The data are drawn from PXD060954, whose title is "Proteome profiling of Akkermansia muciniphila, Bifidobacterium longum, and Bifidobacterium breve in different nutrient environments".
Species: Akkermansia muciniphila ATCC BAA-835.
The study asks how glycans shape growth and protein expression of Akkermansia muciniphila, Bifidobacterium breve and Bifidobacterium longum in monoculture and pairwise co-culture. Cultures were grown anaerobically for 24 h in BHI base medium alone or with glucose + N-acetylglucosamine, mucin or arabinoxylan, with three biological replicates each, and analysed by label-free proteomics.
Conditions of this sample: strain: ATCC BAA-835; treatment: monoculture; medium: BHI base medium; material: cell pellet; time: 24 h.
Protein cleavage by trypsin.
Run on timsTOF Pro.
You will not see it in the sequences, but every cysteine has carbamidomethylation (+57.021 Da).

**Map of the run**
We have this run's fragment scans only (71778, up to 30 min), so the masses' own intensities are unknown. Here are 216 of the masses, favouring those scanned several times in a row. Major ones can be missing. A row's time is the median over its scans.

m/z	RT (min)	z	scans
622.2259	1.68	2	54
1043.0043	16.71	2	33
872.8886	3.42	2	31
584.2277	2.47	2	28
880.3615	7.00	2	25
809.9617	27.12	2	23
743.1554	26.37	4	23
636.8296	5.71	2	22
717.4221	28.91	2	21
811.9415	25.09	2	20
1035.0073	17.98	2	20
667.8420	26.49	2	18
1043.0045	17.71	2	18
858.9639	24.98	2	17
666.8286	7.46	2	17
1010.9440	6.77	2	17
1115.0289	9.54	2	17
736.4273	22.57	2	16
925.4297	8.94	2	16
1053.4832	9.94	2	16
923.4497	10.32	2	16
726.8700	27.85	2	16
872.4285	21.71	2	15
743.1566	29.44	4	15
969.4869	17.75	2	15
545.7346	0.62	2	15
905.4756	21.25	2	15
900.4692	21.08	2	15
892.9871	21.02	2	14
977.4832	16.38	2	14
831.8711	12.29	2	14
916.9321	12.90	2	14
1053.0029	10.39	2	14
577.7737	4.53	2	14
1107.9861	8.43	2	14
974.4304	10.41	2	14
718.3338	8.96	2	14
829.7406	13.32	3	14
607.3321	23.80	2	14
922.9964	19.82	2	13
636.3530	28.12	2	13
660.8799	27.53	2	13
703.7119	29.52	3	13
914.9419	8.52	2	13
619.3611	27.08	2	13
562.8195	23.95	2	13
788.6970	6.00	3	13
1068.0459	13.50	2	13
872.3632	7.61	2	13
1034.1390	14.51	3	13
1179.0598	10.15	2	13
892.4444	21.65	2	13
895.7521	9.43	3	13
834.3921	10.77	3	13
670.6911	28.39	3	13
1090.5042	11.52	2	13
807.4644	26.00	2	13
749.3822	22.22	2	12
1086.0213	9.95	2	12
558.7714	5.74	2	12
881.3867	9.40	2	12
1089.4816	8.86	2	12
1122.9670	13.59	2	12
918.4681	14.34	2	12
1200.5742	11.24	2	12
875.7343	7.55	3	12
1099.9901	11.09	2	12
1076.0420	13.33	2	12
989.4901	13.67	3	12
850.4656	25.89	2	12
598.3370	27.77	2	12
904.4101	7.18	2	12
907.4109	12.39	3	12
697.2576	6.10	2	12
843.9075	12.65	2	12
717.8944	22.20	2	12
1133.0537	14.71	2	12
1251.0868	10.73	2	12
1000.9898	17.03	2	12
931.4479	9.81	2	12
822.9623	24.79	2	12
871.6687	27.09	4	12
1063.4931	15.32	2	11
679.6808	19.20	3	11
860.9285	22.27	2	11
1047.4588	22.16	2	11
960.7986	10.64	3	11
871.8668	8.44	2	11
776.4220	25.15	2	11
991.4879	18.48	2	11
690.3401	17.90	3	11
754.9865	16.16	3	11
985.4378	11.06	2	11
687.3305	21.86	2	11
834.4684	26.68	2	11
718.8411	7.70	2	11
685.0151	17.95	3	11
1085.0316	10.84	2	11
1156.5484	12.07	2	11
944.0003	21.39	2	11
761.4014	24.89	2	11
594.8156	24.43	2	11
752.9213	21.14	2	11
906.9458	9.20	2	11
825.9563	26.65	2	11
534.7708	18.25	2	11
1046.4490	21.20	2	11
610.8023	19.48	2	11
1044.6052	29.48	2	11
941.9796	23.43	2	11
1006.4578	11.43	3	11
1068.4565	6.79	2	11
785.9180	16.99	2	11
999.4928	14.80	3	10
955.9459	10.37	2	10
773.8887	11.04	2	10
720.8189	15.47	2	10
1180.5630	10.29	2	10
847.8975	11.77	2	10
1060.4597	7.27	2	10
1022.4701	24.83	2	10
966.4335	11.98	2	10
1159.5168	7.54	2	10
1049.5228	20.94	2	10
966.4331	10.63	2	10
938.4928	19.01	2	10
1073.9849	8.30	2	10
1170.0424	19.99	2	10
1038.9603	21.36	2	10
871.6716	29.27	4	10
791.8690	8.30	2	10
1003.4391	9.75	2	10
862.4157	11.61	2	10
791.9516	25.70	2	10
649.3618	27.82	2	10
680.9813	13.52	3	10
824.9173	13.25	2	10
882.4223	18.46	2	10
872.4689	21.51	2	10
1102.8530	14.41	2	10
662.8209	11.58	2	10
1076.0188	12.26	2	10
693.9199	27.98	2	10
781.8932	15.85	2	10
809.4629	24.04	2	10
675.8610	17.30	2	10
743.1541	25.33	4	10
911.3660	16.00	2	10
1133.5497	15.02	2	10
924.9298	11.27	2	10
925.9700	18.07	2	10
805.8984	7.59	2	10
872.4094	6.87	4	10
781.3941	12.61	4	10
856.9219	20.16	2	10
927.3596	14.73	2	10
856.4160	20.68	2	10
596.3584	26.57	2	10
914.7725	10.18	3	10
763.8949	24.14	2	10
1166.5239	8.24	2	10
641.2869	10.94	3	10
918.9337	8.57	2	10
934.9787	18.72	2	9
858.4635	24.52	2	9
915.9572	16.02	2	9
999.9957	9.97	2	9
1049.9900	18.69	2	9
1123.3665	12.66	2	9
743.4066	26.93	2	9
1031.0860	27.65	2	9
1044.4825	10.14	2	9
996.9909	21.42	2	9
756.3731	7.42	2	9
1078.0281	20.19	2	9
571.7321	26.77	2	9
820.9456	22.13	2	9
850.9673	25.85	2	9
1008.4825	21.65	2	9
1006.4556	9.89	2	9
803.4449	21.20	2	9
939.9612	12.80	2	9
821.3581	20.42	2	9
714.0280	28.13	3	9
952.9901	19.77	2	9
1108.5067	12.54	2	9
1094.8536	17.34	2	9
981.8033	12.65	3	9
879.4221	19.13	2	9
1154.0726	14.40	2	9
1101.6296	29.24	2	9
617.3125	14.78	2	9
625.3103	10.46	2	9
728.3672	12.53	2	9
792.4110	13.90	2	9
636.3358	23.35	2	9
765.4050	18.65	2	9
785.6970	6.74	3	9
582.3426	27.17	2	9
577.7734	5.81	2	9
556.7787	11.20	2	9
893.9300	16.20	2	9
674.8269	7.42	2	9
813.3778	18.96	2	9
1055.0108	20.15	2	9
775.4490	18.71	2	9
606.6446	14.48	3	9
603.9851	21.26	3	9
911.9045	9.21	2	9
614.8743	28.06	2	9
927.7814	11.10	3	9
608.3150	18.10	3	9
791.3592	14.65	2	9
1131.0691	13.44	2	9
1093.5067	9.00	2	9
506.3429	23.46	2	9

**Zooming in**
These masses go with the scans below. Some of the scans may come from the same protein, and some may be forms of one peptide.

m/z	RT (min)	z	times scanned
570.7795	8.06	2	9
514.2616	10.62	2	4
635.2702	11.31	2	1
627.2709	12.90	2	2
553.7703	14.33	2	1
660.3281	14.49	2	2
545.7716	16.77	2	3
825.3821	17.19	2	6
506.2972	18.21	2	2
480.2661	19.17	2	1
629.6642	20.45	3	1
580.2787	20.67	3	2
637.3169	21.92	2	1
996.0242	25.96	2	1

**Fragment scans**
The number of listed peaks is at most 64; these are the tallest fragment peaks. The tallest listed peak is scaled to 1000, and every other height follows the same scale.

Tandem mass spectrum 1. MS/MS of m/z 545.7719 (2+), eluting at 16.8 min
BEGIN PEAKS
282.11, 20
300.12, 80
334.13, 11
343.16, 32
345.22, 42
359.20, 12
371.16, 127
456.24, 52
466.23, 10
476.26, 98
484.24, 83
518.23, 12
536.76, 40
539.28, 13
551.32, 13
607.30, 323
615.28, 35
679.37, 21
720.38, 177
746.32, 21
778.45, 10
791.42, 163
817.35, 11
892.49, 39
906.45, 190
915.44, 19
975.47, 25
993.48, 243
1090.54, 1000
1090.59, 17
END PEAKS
Annotated peaks:
mz,ion
345.22,y3 +AVR
476.26,y4 +M
607.30,y5 +M
720.38,y6 +L
791.42,y7 +A
906.45,y8 +D
993.48,y9 +S
300.12,b3 +PSD
371.16,b4 +A
484.24,b5 +L
615.28,b6 +M
746.32,b7 +M
817.35,b8 +A
975.47,y9-H2O
282.11,b3-H2O
466.23,b5-H2O
343.16,a4
456.24,a5
536.76,prec-H2O²⁺
1090.54,prec
Sequence: PSDALMMAVR (prob. 0.99)
Protein: BFN domain-containing protein (Amuc_0767, B2UQ67)

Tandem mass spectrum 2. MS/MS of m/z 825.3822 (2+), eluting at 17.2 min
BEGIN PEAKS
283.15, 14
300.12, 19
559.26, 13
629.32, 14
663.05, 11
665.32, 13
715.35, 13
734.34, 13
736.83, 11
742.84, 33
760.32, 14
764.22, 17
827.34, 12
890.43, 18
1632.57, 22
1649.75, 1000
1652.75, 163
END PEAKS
Annotated peaks: none
Sequence: none found

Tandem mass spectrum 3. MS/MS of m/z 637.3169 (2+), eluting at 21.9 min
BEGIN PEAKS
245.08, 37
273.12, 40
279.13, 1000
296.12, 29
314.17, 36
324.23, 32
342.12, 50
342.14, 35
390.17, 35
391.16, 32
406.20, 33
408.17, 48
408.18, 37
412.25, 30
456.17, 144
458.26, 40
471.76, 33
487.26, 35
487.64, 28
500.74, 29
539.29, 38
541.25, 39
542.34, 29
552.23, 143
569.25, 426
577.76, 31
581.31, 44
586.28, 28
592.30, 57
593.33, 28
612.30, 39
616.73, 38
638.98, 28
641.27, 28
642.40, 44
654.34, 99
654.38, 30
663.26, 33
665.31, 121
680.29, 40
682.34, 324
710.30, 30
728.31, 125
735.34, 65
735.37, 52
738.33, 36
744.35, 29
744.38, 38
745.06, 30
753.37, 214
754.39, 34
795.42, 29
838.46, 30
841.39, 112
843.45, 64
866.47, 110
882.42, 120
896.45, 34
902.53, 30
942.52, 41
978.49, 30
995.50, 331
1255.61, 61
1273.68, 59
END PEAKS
Annotated peaks:
mz,ion
279.13,y2 +PY
408.18,y3 +E
592.30,y5 +AL
342.12,b3 +PDE
456.17,b4 +N
569.25,b5 +L
682.34,b6 +I
753.37,b7 +A
866.47,b8 +L
995.50,b9 +E
390.17,y3-H2O
552.23,b5-NH3
665.31,b6-NH3
735.37,b7-H2O
978.49,b9-NH3
654.34,a6
838.46,a8
412.25,internal NLIA
Sequence: PDENLIALEPY (prob. 0.99)
Protein: BFN domain-containing protein (Amuc_0767, B2UQ67)

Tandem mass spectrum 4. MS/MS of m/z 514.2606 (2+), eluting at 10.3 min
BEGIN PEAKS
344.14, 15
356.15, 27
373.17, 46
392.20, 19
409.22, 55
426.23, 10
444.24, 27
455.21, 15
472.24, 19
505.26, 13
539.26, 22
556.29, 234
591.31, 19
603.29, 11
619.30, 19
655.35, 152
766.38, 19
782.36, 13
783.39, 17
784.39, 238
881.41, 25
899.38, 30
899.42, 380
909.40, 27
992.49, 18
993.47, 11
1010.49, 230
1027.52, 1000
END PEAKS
Annotated peaks:
mz,ion
409.22,y3 +YAR
556.29,y4 +F
655.35,y5 +V
784.39,y6 +E
899.42,y7 +D
373.17,b3 +KDE
472.24,b4 +V
619.30,b5 +F
782.36,b6 +Y
539.26,y4-NH3
766.38,y6-H2O
881.41,y7-H2O
356.15,b3-NH3
455.21,b4-NH3
444.24,a4
591.31,a5
505.26,prec-H2O²⁺
1027.52,prec
344.14,internal DEV
Sequence: KDEVFYAR (prob. 0.99)
Protein: BFN domain-containing protein (Amuc_0767, B2UQ67)

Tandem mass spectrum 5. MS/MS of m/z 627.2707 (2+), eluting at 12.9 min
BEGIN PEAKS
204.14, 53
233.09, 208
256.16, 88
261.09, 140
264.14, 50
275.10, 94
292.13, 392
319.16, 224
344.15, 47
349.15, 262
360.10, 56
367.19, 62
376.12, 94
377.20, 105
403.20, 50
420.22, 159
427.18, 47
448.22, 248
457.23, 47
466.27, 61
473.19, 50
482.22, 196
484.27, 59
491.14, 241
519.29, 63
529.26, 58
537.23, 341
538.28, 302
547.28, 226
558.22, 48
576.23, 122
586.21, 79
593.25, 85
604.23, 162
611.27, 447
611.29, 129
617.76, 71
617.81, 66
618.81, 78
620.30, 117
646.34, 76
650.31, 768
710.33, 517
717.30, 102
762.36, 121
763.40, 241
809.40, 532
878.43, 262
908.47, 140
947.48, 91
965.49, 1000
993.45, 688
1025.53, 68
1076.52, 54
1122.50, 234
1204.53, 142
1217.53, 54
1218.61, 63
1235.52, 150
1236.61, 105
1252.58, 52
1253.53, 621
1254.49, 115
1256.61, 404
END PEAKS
Annotated peaks:
mz,ion
377.20,y3 +TEK
537.23,y4 +C
650.31,y5 +I
763.40,y6 +I
878.43,y7 +D
993.45,y8 +D
1122.50,y9 +E
261.09,b2 +ME
376.12,b3 +D
491.14,b4 +D
604.23,b5 +I
717.30,b6 +I
586.21,b5-H2O
233.09,a2
576.23,a5
1253.53,prec
360.10,internal EDD
457.23,internal DDII
473.19,internal EDDI
Sequence: MEDDIICTEK (prob. 0.99)
Protein: PUR-alpha/beta/gamma DNA/RNA-binding (Amuc_2038, B2UP77)

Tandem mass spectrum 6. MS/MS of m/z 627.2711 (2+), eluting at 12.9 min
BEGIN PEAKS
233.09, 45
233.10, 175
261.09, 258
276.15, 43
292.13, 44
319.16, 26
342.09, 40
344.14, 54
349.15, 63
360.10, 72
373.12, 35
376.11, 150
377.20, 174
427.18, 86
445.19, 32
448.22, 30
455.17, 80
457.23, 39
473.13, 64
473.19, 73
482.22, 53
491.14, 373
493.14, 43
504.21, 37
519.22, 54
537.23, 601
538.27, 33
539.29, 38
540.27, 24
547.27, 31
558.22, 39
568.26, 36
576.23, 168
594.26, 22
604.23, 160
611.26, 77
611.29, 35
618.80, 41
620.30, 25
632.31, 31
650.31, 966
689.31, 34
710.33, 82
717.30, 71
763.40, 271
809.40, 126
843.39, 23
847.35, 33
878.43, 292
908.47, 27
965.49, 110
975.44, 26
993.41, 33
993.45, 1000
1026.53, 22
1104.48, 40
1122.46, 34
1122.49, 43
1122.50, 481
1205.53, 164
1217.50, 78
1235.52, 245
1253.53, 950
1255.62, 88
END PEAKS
Same precursor as scan 5 and at about the same time. The peaks in common include scan 5's b6, y3, y4, y5, y6, y7, y8 and y9.
Annotated peaks:
mz,ion
276.15,y2 +EK
377.20,y3 +T
537.23,y4 +C
650.31,y5 +I
763.40,y6 +I
878.43,y7 +D
993.45,y8 +D
1122.50,y9 +E
261.09,b2 +ME
376.11,b3 +D
491.14,b4 +D
604.23,b5 +I
717.30,b6 +I
519.22,y4-H2O
632.31,y5-H2O
975.44,y8-H2O
1104.48,y9-H2O
473.13,b4-H2O
233.10,a2
576.23,a5
689.31,a6
1253.53,prec
342.09,internal EDD-H2O
344.14,internal DDI
360.10,internal EDD
457.23,internal DDII
473.19,internal EDDI
504.21,internal ICTE
Sequence: MEDDIICTEK (prob. 0.99)
Protein: PUR-alpha/beta/gamma DNA/RNA-binding (Amuc_2038, B2UP77)

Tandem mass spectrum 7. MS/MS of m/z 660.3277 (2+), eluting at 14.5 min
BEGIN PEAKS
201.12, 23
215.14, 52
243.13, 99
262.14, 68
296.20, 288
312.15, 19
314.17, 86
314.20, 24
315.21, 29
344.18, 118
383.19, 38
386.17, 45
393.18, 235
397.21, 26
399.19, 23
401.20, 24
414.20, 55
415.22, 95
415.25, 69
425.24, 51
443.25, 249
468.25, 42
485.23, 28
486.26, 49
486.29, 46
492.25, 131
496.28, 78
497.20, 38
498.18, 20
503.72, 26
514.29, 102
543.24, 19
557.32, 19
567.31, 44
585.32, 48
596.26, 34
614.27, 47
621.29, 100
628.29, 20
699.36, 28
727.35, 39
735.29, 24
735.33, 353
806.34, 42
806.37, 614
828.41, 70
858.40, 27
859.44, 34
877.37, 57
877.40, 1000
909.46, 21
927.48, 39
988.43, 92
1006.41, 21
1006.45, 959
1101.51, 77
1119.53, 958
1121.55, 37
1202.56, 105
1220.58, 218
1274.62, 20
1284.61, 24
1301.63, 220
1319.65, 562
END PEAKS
Annotated peaks:
mz,ion
262.14,y2 +DK
393.18,y3 +M
492.25,y4 +V
621.29,y5 +E
735.33,y6 +N
806.37,y7 +A
877.40,y8 +A
1006.45,y9 +E
503.72,y9²⁺
1119.53,y10 +I
1220.58,y11 +T
201.12,b2 +VT
443.25,b4 +IE
514.29,b5 +A
585.32,b6 +A
699.36,b7 +N
828.41,b8 +E
927.48,b9 +V
988.43,y9-H2O
1101.51,y10-H2O
1202.56,y11-H2O
296.20,b3-H2O
425.24,b4-H2O
496.28,b5-H2O
567.31,b6-H2O
909.46,b9-H2O
415.25,a4
486.29,a5
557.32,a6
1319.65,prec
215.14,internal TI
243.13,internal IE
314.17,internal IEA
344.18,internal TIE
386.17,internal EAAN
414.20,internal ANEV
415.22,internal TIEA
Sequence: VTIEAANEVMDK (prob. 0.99)
Protein: BFN domain-containing protein (Amuc_0767, B2UQ67)

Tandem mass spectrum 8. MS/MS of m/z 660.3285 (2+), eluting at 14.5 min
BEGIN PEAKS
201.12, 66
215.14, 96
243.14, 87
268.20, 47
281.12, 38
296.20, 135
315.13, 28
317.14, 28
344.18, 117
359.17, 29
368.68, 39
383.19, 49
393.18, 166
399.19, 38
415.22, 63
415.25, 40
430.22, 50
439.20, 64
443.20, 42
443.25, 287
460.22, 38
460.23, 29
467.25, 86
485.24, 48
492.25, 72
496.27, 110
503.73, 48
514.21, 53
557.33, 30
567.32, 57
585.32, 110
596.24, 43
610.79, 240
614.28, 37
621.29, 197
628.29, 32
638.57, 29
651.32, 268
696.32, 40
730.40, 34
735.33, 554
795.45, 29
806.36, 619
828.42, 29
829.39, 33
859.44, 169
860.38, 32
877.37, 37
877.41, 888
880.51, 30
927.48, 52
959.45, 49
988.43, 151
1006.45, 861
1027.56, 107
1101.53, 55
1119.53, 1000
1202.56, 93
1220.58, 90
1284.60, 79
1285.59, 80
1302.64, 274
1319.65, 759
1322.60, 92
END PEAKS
Same precursor as scan 7 and at about the same time. Shared peaks include that scan's y5, y6, y7, y8, y9, y9²⁺, y10 and y11.
Annotated peaks:
mz,ion
393.18,y3 +MDK
492.25,y4 +V
621.29,y5 +E
735.33,y6 +N
806.36,y7 +A
877.41,y8 +A
439.20,y8²⁺
1006.45,y9 +E
503.73,y9²⁺
1119.53,y10 +I
1220.58,y11 +T
610.79,y11²⁺
201.12,b2 +VT
443.25,b4 +IE
585.32,b6 +AA
828.42,b8 +NE
927.48,b9 +V
860.38,y8-NH3
988.43,y9-H2O
1101.53,y10-H2O
1202.56,y11-H2O
296.20,b3-H2O
496.27,b5-H2O
567.32,b6-H2O
415.25,a4
557.33,a6
651.32,prec-H2O²⁺
1319.65,prec
215.14,internal TI
315.13,internal ANE
344.18,internal TIE
415.22,internal TIEA
Sequence: VTIEAANEVMDK (prob. 0.99)
Protein: BFN domain-containing protein (Amuc_0767, B2UQ67)

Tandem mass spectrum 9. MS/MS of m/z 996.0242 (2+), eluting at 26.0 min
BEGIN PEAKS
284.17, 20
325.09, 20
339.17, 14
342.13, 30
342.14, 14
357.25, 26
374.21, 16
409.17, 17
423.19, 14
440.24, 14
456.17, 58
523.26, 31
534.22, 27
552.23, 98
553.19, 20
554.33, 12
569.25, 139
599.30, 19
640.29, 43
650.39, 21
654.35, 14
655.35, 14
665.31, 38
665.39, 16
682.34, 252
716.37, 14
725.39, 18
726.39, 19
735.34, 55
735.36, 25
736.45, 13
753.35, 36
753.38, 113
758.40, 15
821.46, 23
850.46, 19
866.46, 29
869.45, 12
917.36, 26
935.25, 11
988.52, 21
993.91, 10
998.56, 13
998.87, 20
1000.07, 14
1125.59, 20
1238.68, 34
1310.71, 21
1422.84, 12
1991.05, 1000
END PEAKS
Relative to scan 3, the neutral mass is about 717.41 Da heavier. Recurring here: that scan's b3, b4, b5, b6, b7 and b8. Moved by the same mass: scan 3's y3 to 1125.59 (y9 here).
Annotated peaks:
mz,ion
665.39,y5
736.45,y6 +A
1125.59,y9 +EPY
1238.68,y10 +L
342.13,b3 +PDE
456.17,b4 +N
569.25,b5 +L
682.34,b6 +I
753.38,b7 +A
866.46,b8 +L
552.23,b5-NH3
665.31,b6-NH3
735.36,b7-H2O
654.35,a6
1991.05,prec
Sequence: PDENLIALEPYALLYTR (prob. 0.99)
Protein: BFN domain-containing protein (Amuc_0767, B2UQ67)

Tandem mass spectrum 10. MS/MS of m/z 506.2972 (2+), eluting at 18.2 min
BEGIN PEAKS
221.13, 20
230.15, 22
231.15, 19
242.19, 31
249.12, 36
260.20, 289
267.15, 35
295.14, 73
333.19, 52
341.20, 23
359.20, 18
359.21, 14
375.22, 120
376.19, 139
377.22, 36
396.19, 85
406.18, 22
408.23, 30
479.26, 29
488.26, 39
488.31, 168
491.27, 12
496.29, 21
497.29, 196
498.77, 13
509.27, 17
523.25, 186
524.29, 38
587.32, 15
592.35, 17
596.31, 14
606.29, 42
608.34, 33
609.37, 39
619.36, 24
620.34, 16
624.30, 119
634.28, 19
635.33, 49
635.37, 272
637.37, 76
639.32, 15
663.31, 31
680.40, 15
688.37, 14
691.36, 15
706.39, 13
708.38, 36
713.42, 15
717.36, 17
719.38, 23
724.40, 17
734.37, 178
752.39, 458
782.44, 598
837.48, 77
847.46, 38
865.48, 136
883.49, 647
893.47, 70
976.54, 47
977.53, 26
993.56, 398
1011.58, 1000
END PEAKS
Annotated peaks:
mz,ion
260.20,y2 +LK
375.22,y3 +D
488.31,y4 +L
635.37,y5 +F
782.44,y6 +F
883.49,y7 +T
230.15,b2 +KT
377.22,b3 +F
524.29,b4 +F
637.37,b5 +L
752.39,b6 +D
865.48,b7 +L
359.20,b3-H2O
619.36,b5-H2O
620.34,b5-NH3
847.46,b7-H2O
496.29,a4
609.37,a5
724.40,a6
837.48,a7
497.29,prec-H2O²⁺
1011.58,prec
221.13,internal TF-CO
249.12,internal TF
267.15,internal FF-CO
295.14,internal FF
376.19,internal FLD
396.19,internal TFF
408.23,internal FFL
509.27,internal TFFL
523.25,internal FFLD
Sequence: KTFFLDLK (prob. 0.99)
Protein: PUR-alpha/beta/gamma DNA/RNA-binding (Amuc_2038, B2UP77)

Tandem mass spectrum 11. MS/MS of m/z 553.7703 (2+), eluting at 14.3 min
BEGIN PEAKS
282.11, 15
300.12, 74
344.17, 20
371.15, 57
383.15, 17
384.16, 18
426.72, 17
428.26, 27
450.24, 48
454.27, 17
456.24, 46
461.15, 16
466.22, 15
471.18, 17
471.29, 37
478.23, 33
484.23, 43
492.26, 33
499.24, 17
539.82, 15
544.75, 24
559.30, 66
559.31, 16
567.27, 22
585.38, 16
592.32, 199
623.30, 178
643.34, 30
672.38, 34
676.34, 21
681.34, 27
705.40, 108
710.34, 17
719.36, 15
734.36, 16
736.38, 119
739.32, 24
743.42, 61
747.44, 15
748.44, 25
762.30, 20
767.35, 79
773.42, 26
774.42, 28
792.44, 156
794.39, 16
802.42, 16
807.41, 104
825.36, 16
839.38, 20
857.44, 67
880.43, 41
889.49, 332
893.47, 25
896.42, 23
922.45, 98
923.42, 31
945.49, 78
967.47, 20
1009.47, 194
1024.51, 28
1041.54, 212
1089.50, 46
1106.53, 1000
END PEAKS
Relative to scan 1, this peptide measures about 16.00 Da heavier. Shared peaks include scan 1's b3, b4 and b5. Shifted by that mass: that scan's y4 to 492.26, y5 to 623.30, y6 to 736.38, y7 to 807.41, y8 to 922.45.
Annotated peaks:
mz,ion
492.26,y4
623.30,y5 +M
736.38,y6 +L
807.41,y7 +A
922.45,y8 +D
1009.47,y9 +S
300.12,b3 +PSD
371.15,b4 +A
484.23,b5 +L
428.26,y4-CH4SO
559.30,y5-CH4SO
672.38,y6-CH4SO
719.36,y6-NH3
743.42,y7-CH4SO
282.11,b3-H2O
456.24,a5
1106.53,prec
Sequence: PSDALMM(ox)AVR (prob. 0.95)
Protein: BFN domain-containing protein (Amuc_0767, B2UQ67)

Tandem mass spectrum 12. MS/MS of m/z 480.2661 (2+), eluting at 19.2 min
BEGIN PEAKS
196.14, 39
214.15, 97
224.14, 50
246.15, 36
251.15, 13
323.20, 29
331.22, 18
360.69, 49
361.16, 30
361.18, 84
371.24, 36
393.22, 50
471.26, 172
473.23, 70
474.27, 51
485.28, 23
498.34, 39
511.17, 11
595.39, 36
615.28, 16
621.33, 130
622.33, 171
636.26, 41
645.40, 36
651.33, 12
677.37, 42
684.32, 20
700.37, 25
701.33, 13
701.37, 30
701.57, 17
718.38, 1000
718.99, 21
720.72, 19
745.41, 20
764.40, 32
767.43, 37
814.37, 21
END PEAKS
Annotated peaks:
mz,ion
246.15,y2 +AR
361.18,y3 +D
474.27,y4 +L
621.33,y5 +F
718.38,y6 +P
700.37,y6-H2O
701.37,y6-NH3
224.14,b2-H2O
214.15,a2
471.26,prec-H2O²⁺
473.23,internal PFLD
Sequence: QLPFLDAR (prob. 0.90)
Protein: Beta-hexosaminidase Amuc_0868 (Amuc_0868, B2UQG6)

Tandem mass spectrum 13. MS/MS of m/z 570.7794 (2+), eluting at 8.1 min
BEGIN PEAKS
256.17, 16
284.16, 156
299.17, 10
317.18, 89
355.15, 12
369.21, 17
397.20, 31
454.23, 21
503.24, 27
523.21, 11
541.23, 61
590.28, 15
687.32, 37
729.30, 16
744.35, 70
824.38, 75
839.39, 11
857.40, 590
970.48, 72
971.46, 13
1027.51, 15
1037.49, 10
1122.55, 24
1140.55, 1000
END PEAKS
Annotated peaks: none
Sequence: unidentified

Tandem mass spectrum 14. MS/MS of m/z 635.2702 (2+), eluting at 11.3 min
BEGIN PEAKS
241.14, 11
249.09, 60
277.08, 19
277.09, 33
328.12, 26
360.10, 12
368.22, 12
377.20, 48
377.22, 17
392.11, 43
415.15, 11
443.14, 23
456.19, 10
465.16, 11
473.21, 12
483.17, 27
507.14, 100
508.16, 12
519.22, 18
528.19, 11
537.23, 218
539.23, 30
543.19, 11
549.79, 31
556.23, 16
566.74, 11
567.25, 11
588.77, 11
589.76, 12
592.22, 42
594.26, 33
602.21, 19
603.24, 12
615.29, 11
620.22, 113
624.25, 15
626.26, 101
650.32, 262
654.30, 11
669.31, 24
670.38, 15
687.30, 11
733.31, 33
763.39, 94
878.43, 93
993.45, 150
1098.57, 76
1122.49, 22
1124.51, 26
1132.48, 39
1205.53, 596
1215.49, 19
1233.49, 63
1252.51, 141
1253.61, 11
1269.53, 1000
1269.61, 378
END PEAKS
Against scan 6, this peptide measures about 16.00 Da heavier. The peaks in common include scan 6's y3, y4, y5, y6, y7, y8 and y9. Moved by the same mass: that scan's b2 to 277.09, b3 to 392.11, b4 to 507.14, b5 to 620.22, b6 to 733.31.
Annotated peaks:
mz,ion
377.20,y3 +TEK
537.23,y4 +C
650.32,y5 +I
763.39,y6 +I
878.43,y7 +D
993.45,y8 +D
1122.49,y9 +E
277.09,b2 +M(ox)E
392.11,b3 +D
507.14,b4 +D
620.22,b5 +I
733.31,b6 +I
519.22,y4-H2O
328.12,b3-CH4SO
443.14,b4-CH4SO
556.23,b5-CH4SO
602.21,b5-H2O
669.31,b6-CH4SO
249.09,a2
592.22,a5
626.26,prec-H2O²⁺
1269.53,prec
360.10,internal EDD
Sequence: M(ox)EDDIICTEK (prob. 0.99)
Protein: PUR-alpha/beta/gamma DNA/RNA-binding (Amuc_2038, B2UP77)

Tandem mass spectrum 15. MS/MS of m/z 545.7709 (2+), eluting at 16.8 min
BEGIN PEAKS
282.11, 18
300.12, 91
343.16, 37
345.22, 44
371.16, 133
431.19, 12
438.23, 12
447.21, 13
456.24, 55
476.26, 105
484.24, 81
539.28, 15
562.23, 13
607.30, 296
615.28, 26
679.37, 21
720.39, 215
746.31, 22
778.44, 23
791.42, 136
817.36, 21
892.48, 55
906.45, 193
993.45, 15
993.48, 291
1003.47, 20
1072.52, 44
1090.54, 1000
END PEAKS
The same precursor as scan 1 and at about the same time. Recurring here: that scan's b8, y3, y4, y5, y6, y7, y8 and y9.
Annotated peaks:
mz,ion
345.22,y3 +AVR
476.26,y4 +M
607.30,y5 +M
720.39,y6 +L
791.42,y7 +A
906.45,y8 +D
993.48,y9 +S
300.12,b3 +PSD
371.16,b4 +A
484.24,b5 +L
615.28,b6 +M
746.31,b7 +M
817.36,b8 +A
282.11,b3-H2O
343.16,a4
456.24,a5
1090.54,prec
431.19,internal DALM
447.21,internal ALMM
Sequence: PSDALMMAVR (prob. 0.99)
Protein: BFN domain-containing protein (Amuc_0767, B2UQ67)

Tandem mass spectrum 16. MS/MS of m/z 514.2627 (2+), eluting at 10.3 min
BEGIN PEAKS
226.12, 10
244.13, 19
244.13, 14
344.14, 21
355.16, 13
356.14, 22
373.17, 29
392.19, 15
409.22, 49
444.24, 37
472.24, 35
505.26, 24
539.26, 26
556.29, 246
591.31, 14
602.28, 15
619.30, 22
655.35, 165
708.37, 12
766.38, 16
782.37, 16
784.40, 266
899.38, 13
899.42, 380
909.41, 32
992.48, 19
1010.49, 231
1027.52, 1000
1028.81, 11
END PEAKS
The same precursor as scan 4 and at about the same time. Recurring here: scan 4's b4, b5, b6, y3, y4, y5, y6 and y7.
Annotated peaks:
mz,ion
409.22,y3 +YAR
556.29,y4 +F
655.35,y5 +V
784.40,y6 +E
899.42,y7 +D
244.13,b2 +KD
373.17,b3 +E
472.24,b4 +V
619.30,b5 +F
782.37,b6 +Y
392.19,y3-NH3
539.26,y4-NH3
766.38,y6-H2O
226.12,b2-H2O
355.16,b3-H2O
356.14,b3-NH3
602.28,b5-NH3
444.24,a4
591.31,a5
505.26,prec-H2O²⁺
1027.52,prec
344.14,internal DEV
Sequence: KDEVFYAR (prob. 0.99)
Protein: BFN domain-containing protein (Amuc_0767, B2UQ67)

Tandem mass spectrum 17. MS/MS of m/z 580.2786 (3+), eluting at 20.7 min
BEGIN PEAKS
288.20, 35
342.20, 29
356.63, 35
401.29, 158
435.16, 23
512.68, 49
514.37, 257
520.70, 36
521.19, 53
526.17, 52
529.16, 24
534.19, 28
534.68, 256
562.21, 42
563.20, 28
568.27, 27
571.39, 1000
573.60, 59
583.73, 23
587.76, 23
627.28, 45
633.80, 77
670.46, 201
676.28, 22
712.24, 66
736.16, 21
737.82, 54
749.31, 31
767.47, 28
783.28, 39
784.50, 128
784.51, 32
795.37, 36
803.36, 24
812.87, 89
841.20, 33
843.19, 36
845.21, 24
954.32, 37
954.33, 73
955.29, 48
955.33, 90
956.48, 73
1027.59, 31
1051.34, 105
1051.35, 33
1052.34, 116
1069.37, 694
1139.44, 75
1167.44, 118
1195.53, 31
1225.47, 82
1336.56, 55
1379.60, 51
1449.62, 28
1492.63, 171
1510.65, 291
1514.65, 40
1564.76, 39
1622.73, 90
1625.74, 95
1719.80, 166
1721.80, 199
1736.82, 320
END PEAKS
Annotated peaks: none
Sequence: none found

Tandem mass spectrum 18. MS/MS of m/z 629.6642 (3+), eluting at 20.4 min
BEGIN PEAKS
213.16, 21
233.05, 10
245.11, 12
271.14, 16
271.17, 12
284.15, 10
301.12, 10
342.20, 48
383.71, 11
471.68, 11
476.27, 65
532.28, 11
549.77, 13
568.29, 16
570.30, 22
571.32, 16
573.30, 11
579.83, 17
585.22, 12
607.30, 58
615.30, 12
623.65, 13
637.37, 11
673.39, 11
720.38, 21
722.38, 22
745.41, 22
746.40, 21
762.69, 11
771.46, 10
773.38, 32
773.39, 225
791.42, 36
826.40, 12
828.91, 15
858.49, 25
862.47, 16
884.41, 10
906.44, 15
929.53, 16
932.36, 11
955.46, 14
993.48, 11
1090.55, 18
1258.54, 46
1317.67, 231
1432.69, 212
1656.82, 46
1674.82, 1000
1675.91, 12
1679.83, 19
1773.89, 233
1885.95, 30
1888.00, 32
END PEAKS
Relative to scan 1, this peptide measures about 796.44 Da heavier. The peaks in common include scan 1's y4, y5, y6, y7, y8 and y9.
Annotated peaks:
mz,ion
476.27,y4
607.30,y5 +M
720.38,y6 +L
791.42,y7 +A
906.44,y8 +D
993.48,y9 +S
1090.55,y10 +P
1317.67,y12 +AR
1432.69,y13 +D
773.39,y14²⁺ +L
1674.82,y15 +E
1773.89,y16 +V
213.16,b2 +LV
342.20,b3 +E
615.30,y11-NH3²⁺
1656.82,y15-H2O
828.91,y15-H2O²⁺
623.65,prec-H2O³⁺
Sequence: LVELDARPSDALMMAVR (prob. 0.99)
Protein: BFN domain-containing protein (Amuc_0767, B2UQ67)

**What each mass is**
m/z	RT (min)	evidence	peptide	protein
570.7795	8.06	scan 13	no label	-
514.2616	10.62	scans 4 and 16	KDEVFYAR	BFN domain-containing protein (B2UQ67)
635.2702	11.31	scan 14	M(ox)EDDIICTEK	PUR-alpha/beta/gamma DNA/RNA-binding (B2UP77)
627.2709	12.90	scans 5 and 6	MEDDIICTEK	PUR-alpha/beta/gamma DNA/RNA-binding (B2UP77)
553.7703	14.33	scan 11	PSDALMM(ox)AVR	BFN domain-containing protein (B2UQ67)
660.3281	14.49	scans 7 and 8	VTIEAANEVMDK	BFN domain-containing protein (B2UQ67)
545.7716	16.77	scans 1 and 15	PSDALMMAVR	BFN domain-containing protein (B2UQ67)
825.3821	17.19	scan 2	no label	-
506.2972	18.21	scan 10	KTFFLDLK	PUR-alpha/beta/gamma DNA/RNA-binding (B2UP77)
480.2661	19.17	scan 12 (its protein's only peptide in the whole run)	QLPFLDAR	Amuc_0868 (rests on one peptide)
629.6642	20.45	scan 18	LVELDARPSDALMMAVR	BFN domain-containing protein (B2UQ67)
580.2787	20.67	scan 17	no label	-
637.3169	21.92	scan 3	PDENLIALEPY	BFN domain-containing protein (B2UQ67)
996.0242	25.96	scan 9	PDENLIALEPYALLYTR	BFN domain-containing protein (B2UQ67)

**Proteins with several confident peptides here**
- Scans 1, 3, 4, 7, 8, 9, 11, 15, 16 and 18: 6 peptides of BFN domain-containing protein (Amuc_0767, B2UQ67). These scans cover residues 2-18 and 84-120 of its 161 residues.
- Scans 5, 6, 10 and 14: 2 peptides of PUR-alpha/beta/gamma DNA/RNA-binding (Amuc_2038, B2UP77). These scans cover residues 1-10 and 16-23 of its 70 residues.